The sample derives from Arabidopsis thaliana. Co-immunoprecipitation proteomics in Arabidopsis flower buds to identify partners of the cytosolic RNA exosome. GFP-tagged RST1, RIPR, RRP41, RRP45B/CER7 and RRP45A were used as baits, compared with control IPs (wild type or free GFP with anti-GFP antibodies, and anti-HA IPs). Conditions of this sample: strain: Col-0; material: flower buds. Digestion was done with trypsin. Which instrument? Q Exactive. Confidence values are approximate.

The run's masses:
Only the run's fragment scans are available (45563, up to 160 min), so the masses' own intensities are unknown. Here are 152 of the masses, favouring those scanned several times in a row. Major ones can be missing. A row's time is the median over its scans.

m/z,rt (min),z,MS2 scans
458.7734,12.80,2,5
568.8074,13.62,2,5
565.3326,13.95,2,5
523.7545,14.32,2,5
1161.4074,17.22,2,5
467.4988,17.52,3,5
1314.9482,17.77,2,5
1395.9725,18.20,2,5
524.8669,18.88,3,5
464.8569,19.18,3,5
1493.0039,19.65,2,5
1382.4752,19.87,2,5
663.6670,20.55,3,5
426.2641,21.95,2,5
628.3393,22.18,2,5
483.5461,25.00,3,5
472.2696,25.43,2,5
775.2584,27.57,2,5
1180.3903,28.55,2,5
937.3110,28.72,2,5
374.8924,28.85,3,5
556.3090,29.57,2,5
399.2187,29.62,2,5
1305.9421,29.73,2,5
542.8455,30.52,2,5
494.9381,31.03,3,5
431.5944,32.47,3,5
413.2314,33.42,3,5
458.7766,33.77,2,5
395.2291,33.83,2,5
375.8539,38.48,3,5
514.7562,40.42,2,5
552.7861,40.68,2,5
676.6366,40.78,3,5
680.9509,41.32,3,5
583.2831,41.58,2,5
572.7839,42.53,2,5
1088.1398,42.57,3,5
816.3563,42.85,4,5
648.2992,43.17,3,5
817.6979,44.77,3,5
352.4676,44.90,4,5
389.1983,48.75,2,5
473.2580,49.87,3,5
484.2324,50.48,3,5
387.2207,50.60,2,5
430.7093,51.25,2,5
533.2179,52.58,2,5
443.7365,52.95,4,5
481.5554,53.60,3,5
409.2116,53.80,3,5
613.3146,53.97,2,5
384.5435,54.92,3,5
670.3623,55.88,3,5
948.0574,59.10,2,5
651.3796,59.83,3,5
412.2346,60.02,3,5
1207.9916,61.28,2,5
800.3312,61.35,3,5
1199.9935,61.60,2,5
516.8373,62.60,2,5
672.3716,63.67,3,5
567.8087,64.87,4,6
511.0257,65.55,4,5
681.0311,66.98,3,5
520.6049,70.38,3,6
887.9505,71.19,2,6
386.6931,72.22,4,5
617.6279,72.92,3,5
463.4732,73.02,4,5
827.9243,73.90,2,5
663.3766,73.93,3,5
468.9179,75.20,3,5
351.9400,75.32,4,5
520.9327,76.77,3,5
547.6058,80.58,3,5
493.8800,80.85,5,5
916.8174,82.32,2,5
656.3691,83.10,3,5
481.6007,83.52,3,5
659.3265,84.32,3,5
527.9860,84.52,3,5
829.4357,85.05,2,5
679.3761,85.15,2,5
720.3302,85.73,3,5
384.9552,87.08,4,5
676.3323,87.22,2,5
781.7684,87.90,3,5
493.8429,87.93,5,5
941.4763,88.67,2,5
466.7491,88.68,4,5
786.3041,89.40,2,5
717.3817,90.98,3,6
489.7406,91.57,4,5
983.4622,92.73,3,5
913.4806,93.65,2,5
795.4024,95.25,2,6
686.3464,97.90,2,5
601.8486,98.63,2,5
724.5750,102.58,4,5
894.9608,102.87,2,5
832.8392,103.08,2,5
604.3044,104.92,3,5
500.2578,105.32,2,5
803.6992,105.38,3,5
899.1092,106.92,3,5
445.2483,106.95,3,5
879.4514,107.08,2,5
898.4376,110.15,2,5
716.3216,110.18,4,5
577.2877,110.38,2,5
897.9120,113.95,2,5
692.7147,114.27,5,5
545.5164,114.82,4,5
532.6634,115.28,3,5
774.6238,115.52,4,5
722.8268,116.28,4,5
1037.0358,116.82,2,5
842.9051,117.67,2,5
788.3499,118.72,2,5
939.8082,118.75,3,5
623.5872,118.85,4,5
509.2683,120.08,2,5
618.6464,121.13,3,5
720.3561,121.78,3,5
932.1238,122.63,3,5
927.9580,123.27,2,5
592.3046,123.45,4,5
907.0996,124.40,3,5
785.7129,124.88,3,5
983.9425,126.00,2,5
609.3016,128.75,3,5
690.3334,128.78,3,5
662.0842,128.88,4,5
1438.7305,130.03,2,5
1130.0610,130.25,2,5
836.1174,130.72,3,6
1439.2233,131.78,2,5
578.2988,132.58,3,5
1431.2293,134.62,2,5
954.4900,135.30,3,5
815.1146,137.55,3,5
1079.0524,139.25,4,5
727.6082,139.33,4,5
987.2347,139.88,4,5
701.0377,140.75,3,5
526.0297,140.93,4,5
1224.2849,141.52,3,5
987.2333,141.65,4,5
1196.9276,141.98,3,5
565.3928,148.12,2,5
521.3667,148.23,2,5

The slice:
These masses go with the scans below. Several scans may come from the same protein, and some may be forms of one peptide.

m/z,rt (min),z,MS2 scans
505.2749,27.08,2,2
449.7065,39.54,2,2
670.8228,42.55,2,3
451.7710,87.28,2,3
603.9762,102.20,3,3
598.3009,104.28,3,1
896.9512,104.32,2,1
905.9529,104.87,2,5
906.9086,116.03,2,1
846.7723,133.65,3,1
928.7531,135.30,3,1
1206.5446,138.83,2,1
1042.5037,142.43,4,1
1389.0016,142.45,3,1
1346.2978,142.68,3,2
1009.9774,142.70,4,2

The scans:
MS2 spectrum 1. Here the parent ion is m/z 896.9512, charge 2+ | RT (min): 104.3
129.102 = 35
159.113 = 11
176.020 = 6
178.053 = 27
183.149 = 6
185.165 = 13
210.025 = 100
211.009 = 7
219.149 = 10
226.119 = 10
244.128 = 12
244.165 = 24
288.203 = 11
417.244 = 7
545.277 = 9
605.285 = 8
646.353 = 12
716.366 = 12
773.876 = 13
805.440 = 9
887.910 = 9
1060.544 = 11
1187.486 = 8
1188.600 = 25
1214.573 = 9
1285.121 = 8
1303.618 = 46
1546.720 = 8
Peptide candidates:
1. VFDKDQN(-nh3)GFISAAELR, probability 65%
2. VFDKDQ(-nh3)NGFISAAELR, probability 5%
These differ only in where the modification sits.
Protein: Calmodulin-1 (CAM1, P0DH95) (or a close relative), if the peptide is right
Assigned peaks (top candidate):
288.203 → y2 +LR
417.244 → y3 +E
646.353 → y6 +SAA
1060.544 → y10
1188.600 → y11 +Q
1303.618 → y12 +D
716.366 → y13++ +K
1546.720 → y14 +D
773.876 → y14++
605.285 → b5
219.149 → a2

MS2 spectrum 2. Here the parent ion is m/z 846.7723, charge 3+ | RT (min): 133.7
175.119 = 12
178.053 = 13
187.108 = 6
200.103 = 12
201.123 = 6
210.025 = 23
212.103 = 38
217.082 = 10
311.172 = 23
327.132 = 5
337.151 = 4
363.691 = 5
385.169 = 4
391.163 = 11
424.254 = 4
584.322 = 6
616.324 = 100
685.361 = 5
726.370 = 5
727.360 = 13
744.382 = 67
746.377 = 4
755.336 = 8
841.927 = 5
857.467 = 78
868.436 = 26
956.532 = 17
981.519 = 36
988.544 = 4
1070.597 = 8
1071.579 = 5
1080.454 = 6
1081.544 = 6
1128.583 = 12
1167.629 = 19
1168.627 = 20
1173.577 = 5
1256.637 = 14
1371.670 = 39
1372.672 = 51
Peptide candidates:
1. AQEAFAHLIFGADPNVIQPMNVR, probability 99%
Protein: GDSL esterase/lipase At1g54020 (At1g54020, Q9C5N8)
Assigned peaks:
175.119 → y1 +R
616.324 → y5
744.382 → y6 +Q
857.467 → y7 +I
956.532 → y8 +V
1167.629 → y10 +PN
584.322 → y10++
200.103 → b2 +AQ
868.436 → b8
981.519 → b9 +I
1128.583 → b10 +F
1256.637 → b12 +GA
1371.670 → b13 +D
727.360 → y6-NH3
212.103 → int PN
311.172 → int PNV
327.132 → int DPN
391.163 → int FGAD
424.254 → int PNVI
1168.627 → y10 M+1
1372.672 → b13 M+1

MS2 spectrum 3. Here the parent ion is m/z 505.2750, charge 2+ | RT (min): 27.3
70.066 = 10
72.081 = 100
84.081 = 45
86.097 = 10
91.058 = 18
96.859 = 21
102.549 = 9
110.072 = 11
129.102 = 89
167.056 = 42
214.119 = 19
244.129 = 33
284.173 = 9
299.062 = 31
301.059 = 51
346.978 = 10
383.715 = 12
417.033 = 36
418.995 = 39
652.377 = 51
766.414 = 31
Peptide candidates:
1. SGVNPIGTHK, probability 90%
Protein: Leucine-rich repeat (LRR) family protein (MFB13.23, F4K217)
Assigned peaks:
284.173 → y2 +HK
652.377 → y6
766.414 → y7 +N
383.715 → y7++
244.129 → b3 +SGV
129.102 → y1-H2O
70.066 → imm(P)
72.081 → imm(V)
84.081 → imm(K-NH3)
86.097 → imm(L/I)
110.072 → imm(H)

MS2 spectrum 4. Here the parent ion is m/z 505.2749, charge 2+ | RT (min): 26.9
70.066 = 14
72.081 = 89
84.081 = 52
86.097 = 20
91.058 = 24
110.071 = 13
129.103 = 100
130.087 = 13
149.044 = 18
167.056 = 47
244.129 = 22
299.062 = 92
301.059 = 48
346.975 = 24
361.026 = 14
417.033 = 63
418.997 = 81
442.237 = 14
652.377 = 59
Peptide candidates:
1. SGVNPIGTHK, probability 90%
Protein: Leucine-rich repeat (LRR) family protein (MFB13.23, F4K217)
Assigned peaks:
442.237 → y4
652.377 → y6 +PI
244.129 → b3 +SGV
129.103 → y1-H2O
130.087 → y1-NH3
70.066 → imm(P)
72.081 → imm(V)
84.081 → imm(K-NH3)
86.097 → imm(L/I)
110.071 → imm(H)

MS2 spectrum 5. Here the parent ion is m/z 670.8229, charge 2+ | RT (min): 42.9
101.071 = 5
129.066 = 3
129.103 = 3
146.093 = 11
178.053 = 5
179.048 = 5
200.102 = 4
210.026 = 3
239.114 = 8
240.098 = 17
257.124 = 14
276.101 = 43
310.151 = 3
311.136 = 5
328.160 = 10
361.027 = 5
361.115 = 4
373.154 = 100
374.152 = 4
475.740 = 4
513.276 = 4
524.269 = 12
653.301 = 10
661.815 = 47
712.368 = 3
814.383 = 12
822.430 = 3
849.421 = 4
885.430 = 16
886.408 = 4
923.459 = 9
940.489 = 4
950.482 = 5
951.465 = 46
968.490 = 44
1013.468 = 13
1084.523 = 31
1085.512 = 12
Peptide candidates:
1. QQAQAGRVEPPC(cam), probability 99%
Protein: Probable purine permease 11 (PUP11, Q9LPF6)
Assigned peaks:
179.048 → y1 +C(cam)
276.101 → y2 +P
373.154 → y3 +P
814.383 → y7
885.430 → y8 +A
1013.468 → y9 +Q
1084.523 → y10 +A
257.124 → b2 +QQ
328.160 → b3 +A
968.490 → b9
239.114 → b2-H2O
240.098 → b2-NH3
310.151 → b3-H2O
311.136 → b3-NH3
822.430 → b8-NH3
950.482 → b9-H2O
951.465 → b9-NH3
475.740 → b9-H2O++
524.269 → b10-H2O++
101.071 → a1
940.489 → a9
661.815 → precursor-H2O++
129.066 → int AG
200.102 → int QA

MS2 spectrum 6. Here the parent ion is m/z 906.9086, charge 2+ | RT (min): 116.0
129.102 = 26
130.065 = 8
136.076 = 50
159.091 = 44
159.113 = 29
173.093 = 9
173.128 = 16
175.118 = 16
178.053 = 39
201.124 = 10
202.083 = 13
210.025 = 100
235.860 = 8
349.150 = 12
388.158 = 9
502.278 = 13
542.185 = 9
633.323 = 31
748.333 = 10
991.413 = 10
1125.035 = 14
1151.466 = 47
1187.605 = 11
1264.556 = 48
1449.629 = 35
Peptide candidates:
1. SIYGQLC(cam)QDDMPMVR, probability 99%
Protein: Serine/threonine-protein phosphatase 2A 65 kDa regulatory subunit A gamma isoform (PP2AA3, Q38951)
Assigned peaks:
175.118 → y1 +R
502.278 → y4 +PMV
633.323 → y5 +M
1151.466 → y9
1264.556 → y10 +L
1449.629 → y12 +GQ
201.124 → b2 +SI
173.128 → a2
349.150 → int YGQ
136.076 → imm(Y)

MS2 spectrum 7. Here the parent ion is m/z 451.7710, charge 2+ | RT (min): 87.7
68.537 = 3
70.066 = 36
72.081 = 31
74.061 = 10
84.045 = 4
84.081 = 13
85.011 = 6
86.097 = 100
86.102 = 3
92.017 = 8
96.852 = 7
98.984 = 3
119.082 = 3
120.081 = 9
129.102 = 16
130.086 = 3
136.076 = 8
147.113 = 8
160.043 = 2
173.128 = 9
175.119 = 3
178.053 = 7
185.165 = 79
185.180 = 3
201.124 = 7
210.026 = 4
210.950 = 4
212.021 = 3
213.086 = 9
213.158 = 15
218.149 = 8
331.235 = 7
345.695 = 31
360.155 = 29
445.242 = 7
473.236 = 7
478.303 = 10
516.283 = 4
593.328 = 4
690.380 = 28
Peptide candidates:
1. IVPDFIAK, probability 99%
Protein: GDSL esterase/lipase At1g54020 (At1g54020, Q9C5N8)
Assigned peaks:
147.113 → y1 +K
218.149 → y2 +A
331.235 → y3 +I
478.303 → y4 +F
593.328 → y5 +D
690.380 → y6 +P
345.695 → y6++
213.158 → b2 +IV
129.102 → y1-H2O
130.086 → y1-NH3
201.124 → y2-NH3
185.165 → a2
213.086 → int PD
360.155 → int PDF
473.236 → int PDFI
70.066 → imm(P)
72.081 → imm(V)
84.081 → imm(K-NH3)
86.097 → imm(L/I)
120.081 → imm(F)

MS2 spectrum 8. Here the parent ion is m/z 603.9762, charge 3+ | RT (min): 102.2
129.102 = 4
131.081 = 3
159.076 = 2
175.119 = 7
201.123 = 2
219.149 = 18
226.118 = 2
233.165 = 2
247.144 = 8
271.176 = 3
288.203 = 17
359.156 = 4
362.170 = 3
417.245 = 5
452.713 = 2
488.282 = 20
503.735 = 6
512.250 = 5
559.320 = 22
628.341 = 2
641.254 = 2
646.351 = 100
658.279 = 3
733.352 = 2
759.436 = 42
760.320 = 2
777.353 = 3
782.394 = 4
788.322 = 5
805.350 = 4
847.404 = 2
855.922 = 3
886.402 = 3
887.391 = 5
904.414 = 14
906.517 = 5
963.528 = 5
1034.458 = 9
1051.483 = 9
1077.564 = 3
Peptide candidates:
1. VFDKDQNGFISAAELR, probability 99%
Protein: Calmodulin-1 (CAM1, P0DH95) (or a close relative)
Assigned peaks:
175.119 → y1 +R
288.203 → y2 +L
417.245 → y3 +E
488.282 → y4 +A
559.320 → y5 +A
646.351 → y6 +S
759.436 → y7 +I
963.528 → y9 +GF
1077.564 → y10 +N
782.394 → y14++
855.922 → y15++ +F
247.144 → b2 +VF
362.170 → b3 +D
733.352 → b6 +KDQ
904.414 → b8 +NG
452.713 → b8++
1051.483 → b9 +F
271.176 → y2-NH3
628.341 → y6-H2O
886.402 → b8-H2O
887.391 → b8-NH3
1034.458 → b9-NH3
219.149 → a2
131.081 → int SA-CO
159.076 → int SA
201.123 → int IS
359.156 → int DKD

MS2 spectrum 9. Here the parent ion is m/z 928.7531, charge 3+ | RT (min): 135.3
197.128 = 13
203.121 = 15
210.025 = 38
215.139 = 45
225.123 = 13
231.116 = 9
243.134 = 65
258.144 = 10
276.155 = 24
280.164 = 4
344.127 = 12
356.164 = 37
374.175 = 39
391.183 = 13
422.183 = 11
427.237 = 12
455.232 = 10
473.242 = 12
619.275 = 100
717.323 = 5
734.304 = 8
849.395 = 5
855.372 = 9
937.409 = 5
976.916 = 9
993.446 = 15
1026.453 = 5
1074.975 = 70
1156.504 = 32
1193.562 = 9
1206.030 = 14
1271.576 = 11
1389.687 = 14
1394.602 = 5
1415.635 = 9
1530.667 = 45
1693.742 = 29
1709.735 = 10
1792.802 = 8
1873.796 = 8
Peptide candidates:
1. ELMVYPVNEPMREFWEDPMDEK, probability 99%
Protein: GDSL esterase/lipase At1g54020 (At1g54020, Q9C5N8)
Assigned peaks:
276.155 → y2 +EK
391.183 → y3 +D
619.275 → y5 +PM
734.304 → y6 +D
1709.735 → y13
855.372 → y13++
976.916 → y15++ +NE
1026.453 → y16++ +V
1074.975 → y17++ +P
1156.504 → y18++ +Y
1206.030 → y19++ +V
1271.576 → y20++ +M
243.134 → b2 +EL
374.175 → b3 +M
473.242 → b4 +V
258.144 → y2-H2O
225.123 → b2-H2O
356.164 → b3-H2O
455.232 → b4-H2O
215.139 → a2
197.128 → int PV
203.121 → int MV-CO
231.116 → int MV
344.127 → int DPM

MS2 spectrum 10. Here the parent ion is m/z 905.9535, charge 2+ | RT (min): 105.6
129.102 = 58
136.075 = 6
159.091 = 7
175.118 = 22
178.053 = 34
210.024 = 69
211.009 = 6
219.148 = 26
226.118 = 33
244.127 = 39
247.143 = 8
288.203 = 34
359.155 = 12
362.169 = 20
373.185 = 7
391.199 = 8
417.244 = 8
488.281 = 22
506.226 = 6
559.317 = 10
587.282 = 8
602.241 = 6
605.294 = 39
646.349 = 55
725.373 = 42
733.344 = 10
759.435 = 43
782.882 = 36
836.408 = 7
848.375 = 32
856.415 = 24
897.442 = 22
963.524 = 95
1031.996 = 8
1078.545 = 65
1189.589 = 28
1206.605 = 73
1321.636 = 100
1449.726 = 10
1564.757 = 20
Relative to scan 8, this peptide measures about 0.99 Da heavier. Recurring here: scan 8's y1, y2, y3, y4, y5, y6, y7 and y9. Moved by the same mass, divided by the ion's charge: scan 8's y10 to 1078.545, y14++ to 782.882, y15++ to 856.415.
Peptide candidates:
1. VFDKDQN(deam)GFISAAELR, probability 99%
Protein: Calmodulin-1 (CAM1, P0DH95) (or a close relative)
Assigned peaks:
175.118 → y1 +R
288.203 → y2 +L
417.244 → y3 +E
488.281 → y4 +A
559.317 → y5 +A
646.349 → y6 +S
759.435 → y7 +I
963.524 → y9 +GF
1078.545 → y10 +N(deam)
1206.605 → y11 +Q
1321.636 → y12 +D
1449.726 → y13 +K
725.373 → y13++
1564.757 → y14 +D
782.882 → y14++
856.415 → y15++ +F
247.143 → b2 +VF
362.169 → b3 +D
605.294 → b5 +KD
733.344 → b6 +Q
848.375 → b7 +N(deam)
1189.589 → y11-NH3
587.282 → b5-H2O
219.148 → a2
897.442 → precursor-NH3++
244.127 → int DK
359.155 → int DKD
391.199 → int FDK
506.226 → int FDKD

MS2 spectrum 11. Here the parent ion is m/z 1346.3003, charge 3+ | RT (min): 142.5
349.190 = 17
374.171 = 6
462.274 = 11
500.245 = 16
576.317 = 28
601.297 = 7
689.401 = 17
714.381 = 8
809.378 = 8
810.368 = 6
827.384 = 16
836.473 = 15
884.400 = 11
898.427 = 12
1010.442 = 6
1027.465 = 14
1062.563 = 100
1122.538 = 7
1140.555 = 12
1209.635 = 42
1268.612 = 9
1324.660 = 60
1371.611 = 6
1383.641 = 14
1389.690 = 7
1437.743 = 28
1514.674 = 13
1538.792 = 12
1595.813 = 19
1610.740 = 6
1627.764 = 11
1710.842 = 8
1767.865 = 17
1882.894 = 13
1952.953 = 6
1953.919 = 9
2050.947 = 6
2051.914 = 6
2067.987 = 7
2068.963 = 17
Peptide candidates:
1. SLGQNPTEAELQDMINEVDADGNGTIDFPEFLNLMAK, probability 99%
Protein: Calmodulin-1 (CAM1, P0DH95)
Assigned peaks:
349.190 → y3 +MAK
462.274 → y4 +L
576.317 → y5 +N
689.401 → y6 +L
836.473 → y7 +F
1062.563 → y9 +PE
1209.635 → y10 +F
1324.660 → y11 +D
1437.743 → y12 +I
1538.792 → y13 +T
1595.813 → y14 +G
1952.953 → y18
2067.987 → y19 +D
500.245 → b5
827.384 → b8 +PTE
898.427 → b9 +A
1027.465 → b10 +E
1140.555 → b11 +L
1268.612 → b12 +Q
1383.641 → b13 +D
1514.674 → b14 +M
1627.764 → b15 +I
2050.947 → y19-NH3
809.378 → b8-H2O
810.368 → b8-NH3
1010.442 → b10-NH3
1122.538 → b11-H2O
1610.740 → b15-NH3
374.171 → int FPE
601.297 → int PEFLN
714.381 → int PEFLNL

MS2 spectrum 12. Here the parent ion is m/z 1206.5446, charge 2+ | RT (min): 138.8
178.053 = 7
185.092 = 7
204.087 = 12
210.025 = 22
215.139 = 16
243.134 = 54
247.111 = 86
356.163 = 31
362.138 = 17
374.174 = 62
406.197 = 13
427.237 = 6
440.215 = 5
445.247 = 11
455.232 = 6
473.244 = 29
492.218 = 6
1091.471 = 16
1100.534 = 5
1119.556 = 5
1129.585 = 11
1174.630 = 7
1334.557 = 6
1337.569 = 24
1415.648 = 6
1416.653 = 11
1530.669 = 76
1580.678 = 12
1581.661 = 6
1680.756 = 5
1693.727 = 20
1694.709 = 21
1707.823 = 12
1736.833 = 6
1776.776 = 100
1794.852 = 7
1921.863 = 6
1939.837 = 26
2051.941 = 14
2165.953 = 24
Relative to scan 9, the neutral mass is about 372.16 Da lighter. Shared peaks include that scan's b2, b3 and b4. Moved by the same mass: that scan's y5 to 247.111 (y2 here), y6 to 362.138 (y3 here), y13 to 1337.569 (y10 here).
Peptide candidates:
1. ELMVYPVNEPMREFWEDPM, probability 99%
Protein: GDSL esterase/lipase At1g54020 (At1g54020, Q9C5N8)
Assigned peaks:
247.111 → y2 +PM
362.138 → y3 +D
1337.569 → y10
1776.776 → y14
1939.837 → y15 +Y
243.134 → b2 +EL
374.174 → b3 +M
473.244 → b4 +V
2165.953 → b17
1091.471 → y8-H2O
356.163 → b3-H2O
455.232 → b4-H2O
215.139 → a2
445.247 → a4
440.215 → int PVNE

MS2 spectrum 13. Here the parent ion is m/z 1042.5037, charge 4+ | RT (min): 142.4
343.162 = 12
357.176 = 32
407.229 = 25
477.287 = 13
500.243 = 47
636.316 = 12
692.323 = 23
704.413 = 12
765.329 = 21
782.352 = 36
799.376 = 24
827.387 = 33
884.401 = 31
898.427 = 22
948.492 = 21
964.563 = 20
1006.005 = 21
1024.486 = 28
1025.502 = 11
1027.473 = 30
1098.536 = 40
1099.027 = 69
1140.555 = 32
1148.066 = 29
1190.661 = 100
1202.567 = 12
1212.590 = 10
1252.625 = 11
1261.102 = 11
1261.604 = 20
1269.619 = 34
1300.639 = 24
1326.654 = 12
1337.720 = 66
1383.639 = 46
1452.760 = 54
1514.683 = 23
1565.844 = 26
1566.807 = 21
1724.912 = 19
Peptide candidates:
1. SLGQNPTEAELQDMINEVDADGNGTIDFPEFLNLMAKK at M+2, probability 80%
2. SLGQNPTEAELQDMINEVDADGN(deam)GTIDFPEFLNLMAKK at M+1, probability 5%
Deamidation and a 13C precursor both add about 1 Da.
Protein: Calmodulin-1 (CAM1, P0DH95)
Assigned peaks (top candidate):
477.287 → y4
704.413 → y6 +NL
964.563 → y8 +FL
1190.661 → y10 +PE
1337.720 → y11 +F
1452.760 → y12 +D
1565.844 → y13 +I
1098.536 → y20++
1148.066 → y21++ +V
1212.590 → y22++ +E
1269.619 → y23++ +N
500.243 → b5
827.387 → b8 +PTE
898.427 → b9 +A
1027.473 → b10 +E
1140.555 → b11 +L
1383.639 → b13 +QD
1514.683 → b14 +M
1261.102 → y23-NH3++
343.162 → int NEV
357.176 → int LQD
1261.604 → y23-NH3++ M+1

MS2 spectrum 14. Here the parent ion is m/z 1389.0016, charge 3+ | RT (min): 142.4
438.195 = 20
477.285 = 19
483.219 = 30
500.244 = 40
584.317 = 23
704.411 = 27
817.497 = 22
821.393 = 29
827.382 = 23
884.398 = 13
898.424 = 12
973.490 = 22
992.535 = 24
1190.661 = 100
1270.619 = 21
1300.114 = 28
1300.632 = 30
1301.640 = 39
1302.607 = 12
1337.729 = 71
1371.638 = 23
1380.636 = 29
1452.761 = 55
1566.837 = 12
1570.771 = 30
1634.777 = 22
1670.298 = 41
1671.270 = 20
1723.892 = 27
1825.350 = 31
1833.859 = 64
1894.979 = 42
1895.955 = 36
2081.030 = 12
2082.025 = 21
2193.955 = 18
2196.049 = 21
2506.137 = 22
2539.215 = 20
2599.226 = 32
Against scan 11, this peptide measures about 128.10 Da heavier. The peaks in common include scan 11's b5, b8 and b9. Moved by the same mass: scan 11's y3 to 477.285 (y4 here), y5 to 704.411 (y6 here), y6 to 817.497 (y7 here), y9 to 1190.661 (y10 here), y10 to 1337.729 (y11 here).
Peptide candidates:
1. SLGQNPTEAELQDMINEVDADGNGTIDFPEFLNLMAKK, probability 90%
Protein: Calmodulin-1 (CAM1, P0DH95)
Assigned peaks:
477.285 → y4
704.411 → y6 +NL
817.497 → y7 +L
1190.661 → y10 +PEF
1337.729 → y11 +F
1452.761 → y12 +D
1723.892 → y15 +GTI
1894.979 → y17 +GN
2081.030 → y19 +AD
2196.049 → y20 +D
500.244 → b5
827.382 → b8 +PTE
898.424 → b9 +A
483.219 → b5-NH3
2082.025 → y19 M+1

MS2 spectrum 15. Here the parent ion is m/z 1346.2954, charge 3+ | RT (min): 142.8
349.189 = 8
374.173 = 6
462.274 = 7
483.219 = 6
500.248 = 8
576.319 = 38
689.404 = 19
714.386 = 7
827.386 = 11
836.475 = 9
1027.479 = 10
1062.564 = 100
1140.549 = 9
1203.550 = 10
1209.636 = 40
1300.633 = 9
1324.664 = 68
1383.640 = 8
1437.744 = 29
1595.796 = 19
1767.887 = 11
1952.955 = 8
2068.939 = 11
The same precursor as scan 11 and at about the same time. Recurring here: that scan's y6, y7, y9, y10, y11, y12, y14 and y18.
Peptide candidates:
1. SLGQNPTEAELQDMINEVDADGNGTIDFPEFLNLMAK, probability 90%
Protein: Calmodulin-1 (CAM1, P0DH95)
Assigned peaks:
349.189 → y3 +MAK
462.274 → y4 +L
576.319 → y5 +N
689.404 → y6 +L
836.475 → y7 +F
1062.564 → y9 +PE
1209.636 → y10 +F
1324.664 → y11 +D
1437.744 → y12 +I
1595.796 → y14 +GT
1952.955 → y18
500.248 → b5
827.386 → b8 +PTE
1027.479 → b10 +AE
1140.549 → b11 +L
1383.640 → b13 +QD
483.219 → b5-NH3
374.173 → int FPE
714.386 → int PEFLNL

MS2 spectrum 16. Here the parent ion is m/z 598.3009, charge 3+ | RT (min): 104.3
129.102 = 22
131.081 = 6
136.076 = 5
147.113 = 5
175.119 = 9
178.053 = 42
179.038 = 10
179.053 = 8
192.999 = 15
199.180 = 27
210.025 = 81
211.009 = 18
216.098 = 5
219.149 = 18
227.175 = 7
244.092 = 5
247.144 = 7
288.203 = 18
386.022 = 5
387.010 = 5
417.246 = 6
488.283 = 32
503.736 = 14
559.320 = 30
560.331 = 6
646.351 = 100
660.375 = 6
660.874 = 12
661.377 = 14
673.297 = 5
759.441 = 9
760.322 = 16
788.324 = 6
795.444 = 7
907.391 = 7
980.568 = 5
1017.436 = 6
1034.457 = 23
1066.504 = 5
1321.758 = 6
Peptide candidates:
1. VFDKDQN(-nh3)GFISAAELR, probability 45%
2. VFDKDQ(-nh3)NGFISAAELR, probability 25%
These differ only in where the modification sits.
Protein: Calmodulin-1 (CAM1, P0DH95) (or a close relative), if the peptide is right
Assigned peaks (top candidate):
175.119 → y1 +R
288.203 → y2 +L
417.246 → y3 +E
488.283 → y4 +A
559.320 → y5 +A
646.351 → y6 +S
759.441 → y7 +I
247.144 → b2 +VF
1034.457 → b9
1017.436 → b9-NH3
219.149 → a2
216.098 → int DQ-CO
244.092 → int DQ

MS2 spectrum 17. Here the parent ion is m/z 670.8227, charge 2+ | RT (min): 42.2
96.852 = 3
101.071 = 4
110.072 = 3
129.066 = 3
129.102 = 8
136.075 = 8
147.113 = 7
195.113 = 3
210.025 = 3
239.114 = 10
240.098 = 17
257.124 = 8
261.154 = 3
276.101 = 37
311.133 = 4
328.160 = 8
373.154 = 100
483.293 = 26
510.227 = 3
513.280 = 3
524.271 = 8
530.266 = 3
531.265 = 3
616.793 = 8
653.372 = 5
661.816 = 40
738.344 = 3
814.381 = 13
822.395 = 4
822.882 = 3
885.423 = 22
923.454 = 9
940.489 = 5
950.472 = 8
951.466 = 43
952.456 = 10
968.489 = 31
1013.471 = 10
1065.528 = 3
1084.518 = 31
Same precursor as scan 5. Recurring here: scan 5's b3, b9, y2, y3, y7, y8, y9 and y10.
Peptide candidates:
1. QQAQAGRVEPPC(cam), probability 99%
Protein: Probable purine permease 11 (PUP11, Q9LPF6)
Assigned peaks:
276.101 → y2 +PC(cam)
373.154 → y3 +P
814.381 → y7
885.423 → y8 +A
1013.471 → y9 +Q
1084.518 → y10 +A
257.124 → b2 +QQ
328.160 → b3 +A
968.489 → b9
239.114 → b2-H2O
240.098 → b2-NH3
311.133 → b3-NH3
510.227 → b5-NH3
950.472 → b9-H2O
951.466 → b9-NH3
524.271 → b10-H2O++
101.071 → a1
940.489 → a9
661.816 → precursor-H2O++
129.066 → int AG
195.113 → int PP

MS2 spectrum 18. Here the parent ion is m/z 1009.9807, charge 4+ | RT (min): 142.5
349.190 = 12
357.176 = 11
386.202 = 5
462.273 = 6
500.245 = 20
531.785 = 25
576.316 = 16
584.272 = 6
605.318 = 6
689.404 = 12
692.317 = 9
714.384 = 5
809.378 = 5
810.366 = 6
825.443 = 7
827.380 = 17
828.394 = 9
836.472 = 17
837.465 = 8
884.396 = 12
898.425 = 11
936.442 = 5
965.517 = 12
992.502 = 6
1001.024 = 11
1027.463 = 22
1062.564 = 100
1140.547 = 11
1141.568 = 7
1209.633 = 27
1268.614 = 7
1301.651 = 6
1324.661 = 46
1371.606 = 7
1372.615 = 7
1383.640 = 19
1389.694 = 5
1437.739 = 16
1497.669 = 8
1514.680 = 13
The same neutral mass as scan 11, in a different charge state and at about the same time. The peaks in common include scan 11's y4, y5, y6, y7, y9, y10, y11 and y12.
Peptide candidates:
1. SLGQNPTEAELQDMINEVDADGNGTIDFPEFLNLMAK, probability 99%
Protein: Calmodulin-1 (CAM1, P0DH95)
Assigned peaks:
349.190 → y3 +MAK
462.273 → y4 +L
576.316 → y5 +N
689.404 → y6 +L
836.472 → y7 +F
965.517 → y8 +E
1062.564 → y9 +P
531.785 → y9++
1209.633 → y10 +F
605.318 → y10++
1324.661 → y11 +D
1437.739 → y12 +I
386.202 → b4
500.245 → b5 +N
827.380 → b8 +PTE
898.425 → b9 +A
1027.463 → b10 +E
1140.547 → b11 +L
1268.614 → b12 +Q
1383.640 → b13 +D
1514.680 → b14 +M
809.378 → b8-H2O
810.366 → b8-NH3
1497.669 → b14-NH3
357.176 → int LQD
714.384 → int PEFLNL

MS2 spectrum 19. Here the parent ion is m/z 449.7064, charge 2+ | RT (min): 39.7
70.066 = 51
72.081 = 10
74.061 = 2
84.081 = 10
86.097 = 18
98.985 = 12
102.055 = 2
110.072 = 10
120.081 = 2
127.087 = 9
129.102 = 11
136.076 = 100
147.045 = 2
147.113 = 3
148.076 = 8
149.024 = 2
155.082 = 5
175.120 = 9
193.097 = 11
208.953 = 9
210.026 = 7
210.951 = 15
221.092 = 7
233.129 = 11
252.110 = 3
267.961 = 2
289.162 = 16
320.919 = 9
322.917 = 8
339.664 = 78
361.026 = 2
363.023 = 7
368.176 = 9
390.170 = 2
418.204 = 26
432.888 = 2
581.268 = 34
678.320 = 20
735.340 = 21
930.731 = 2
Peptide candidates:
1. YGPYENR, probability 99%
Protein: Dolichyl-diphosphooligosaccharide--protein glycosyltransferase subunit 1B (OST1B, Q9ZUA0)
Assigned peaks:
175.120 → y1 +R
289.162 → y2 +N
418.204 → y3 +E
581.268 → y4 +Y
678.320 → y5 +P
339.664 → y5++
735.340 → y6 +G
368.176 → y6++
221.092 → b2 +YG
193.097 → a2
127.087 → int GP-CO
155.082 → int GP
70.066 → imm(P)
102.055 → imm(E)
136.076 → imm(Y)

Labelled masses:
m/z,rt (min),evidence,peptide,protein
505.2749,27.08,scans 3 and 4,SGVNPIGTHK,MFB13.23
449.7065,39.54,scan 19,YGPYENR,OST1B
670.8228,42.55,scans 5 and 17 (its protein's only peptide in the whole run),QQAQAGRVEPPC(cam),PUP11 (rests on one peptide)
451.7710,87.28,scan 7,IVPDFIAK,At1g54020
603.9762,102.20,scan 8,VFDKDQNGFISAAELR,CAM1 (or a close relative)
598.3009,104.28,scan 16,VFDKDQN(-nh3)GFISAAELR (only a guess),"CAM1 (or a close relative), if the peptide is right"
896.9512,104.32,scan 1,VFDKDQN(-nh3)GFISAAELR (uncertain),"CAM1 (or a close relative), if the peptide is right"
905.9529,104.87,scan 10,VFDKDQN(deam)GFISAAELR,CAM1 (or a close relative)
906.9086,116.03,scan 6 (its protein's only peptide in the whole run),SIYGQLC(cam)QDDMPMVR,PP2AA3 (rests on one peptide)
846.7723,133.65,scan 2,AQEAFAHLIFGADPNVIQPMNVR,At1g54020
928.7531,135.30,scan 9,ELMVYPVNEPMREFWEDPMDEK,At1g54020
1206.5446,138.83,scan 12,ELMVYPVNEPMREFWEDPM,At1g54020
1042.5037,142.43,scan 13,SLGQNPTEAELQDMINEVDADGNGTIDFPEFLNLMAKK at M+2 (uncertain),CAM1
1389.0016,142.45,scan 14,SLGQNPTEAELQDMINEVDADGNGTIDFPEFLNLMAKK,CAM1
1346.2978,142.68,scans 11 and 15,SLGQNPTEAELQDMINEVDADGNGTIDFPEFLNLMAK,CAM1
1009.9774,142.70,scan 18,SLGQNPTEAELQDMINEVDADGNGTIDFPEFLNLMAK,CAM1

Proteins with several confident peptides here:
- Scans 2, 7, 9 and 12: 4 peptides of GDSL esterase/lipase At1g54020 (At1g54020, Q9C5N8). These scans cover residues 78-85 and 322-366 of its 372 residues.
- Scans 8, 10, 11, 13, 14, 15 and 18: 3 peptides of Calmodulin-1 (CAM1, P0DH95). These scans cover residues 39-76 and 92-107 of its 149 residues. 1 of the peptides could also come from a close relative. Scans 1 and 16 may belong here too.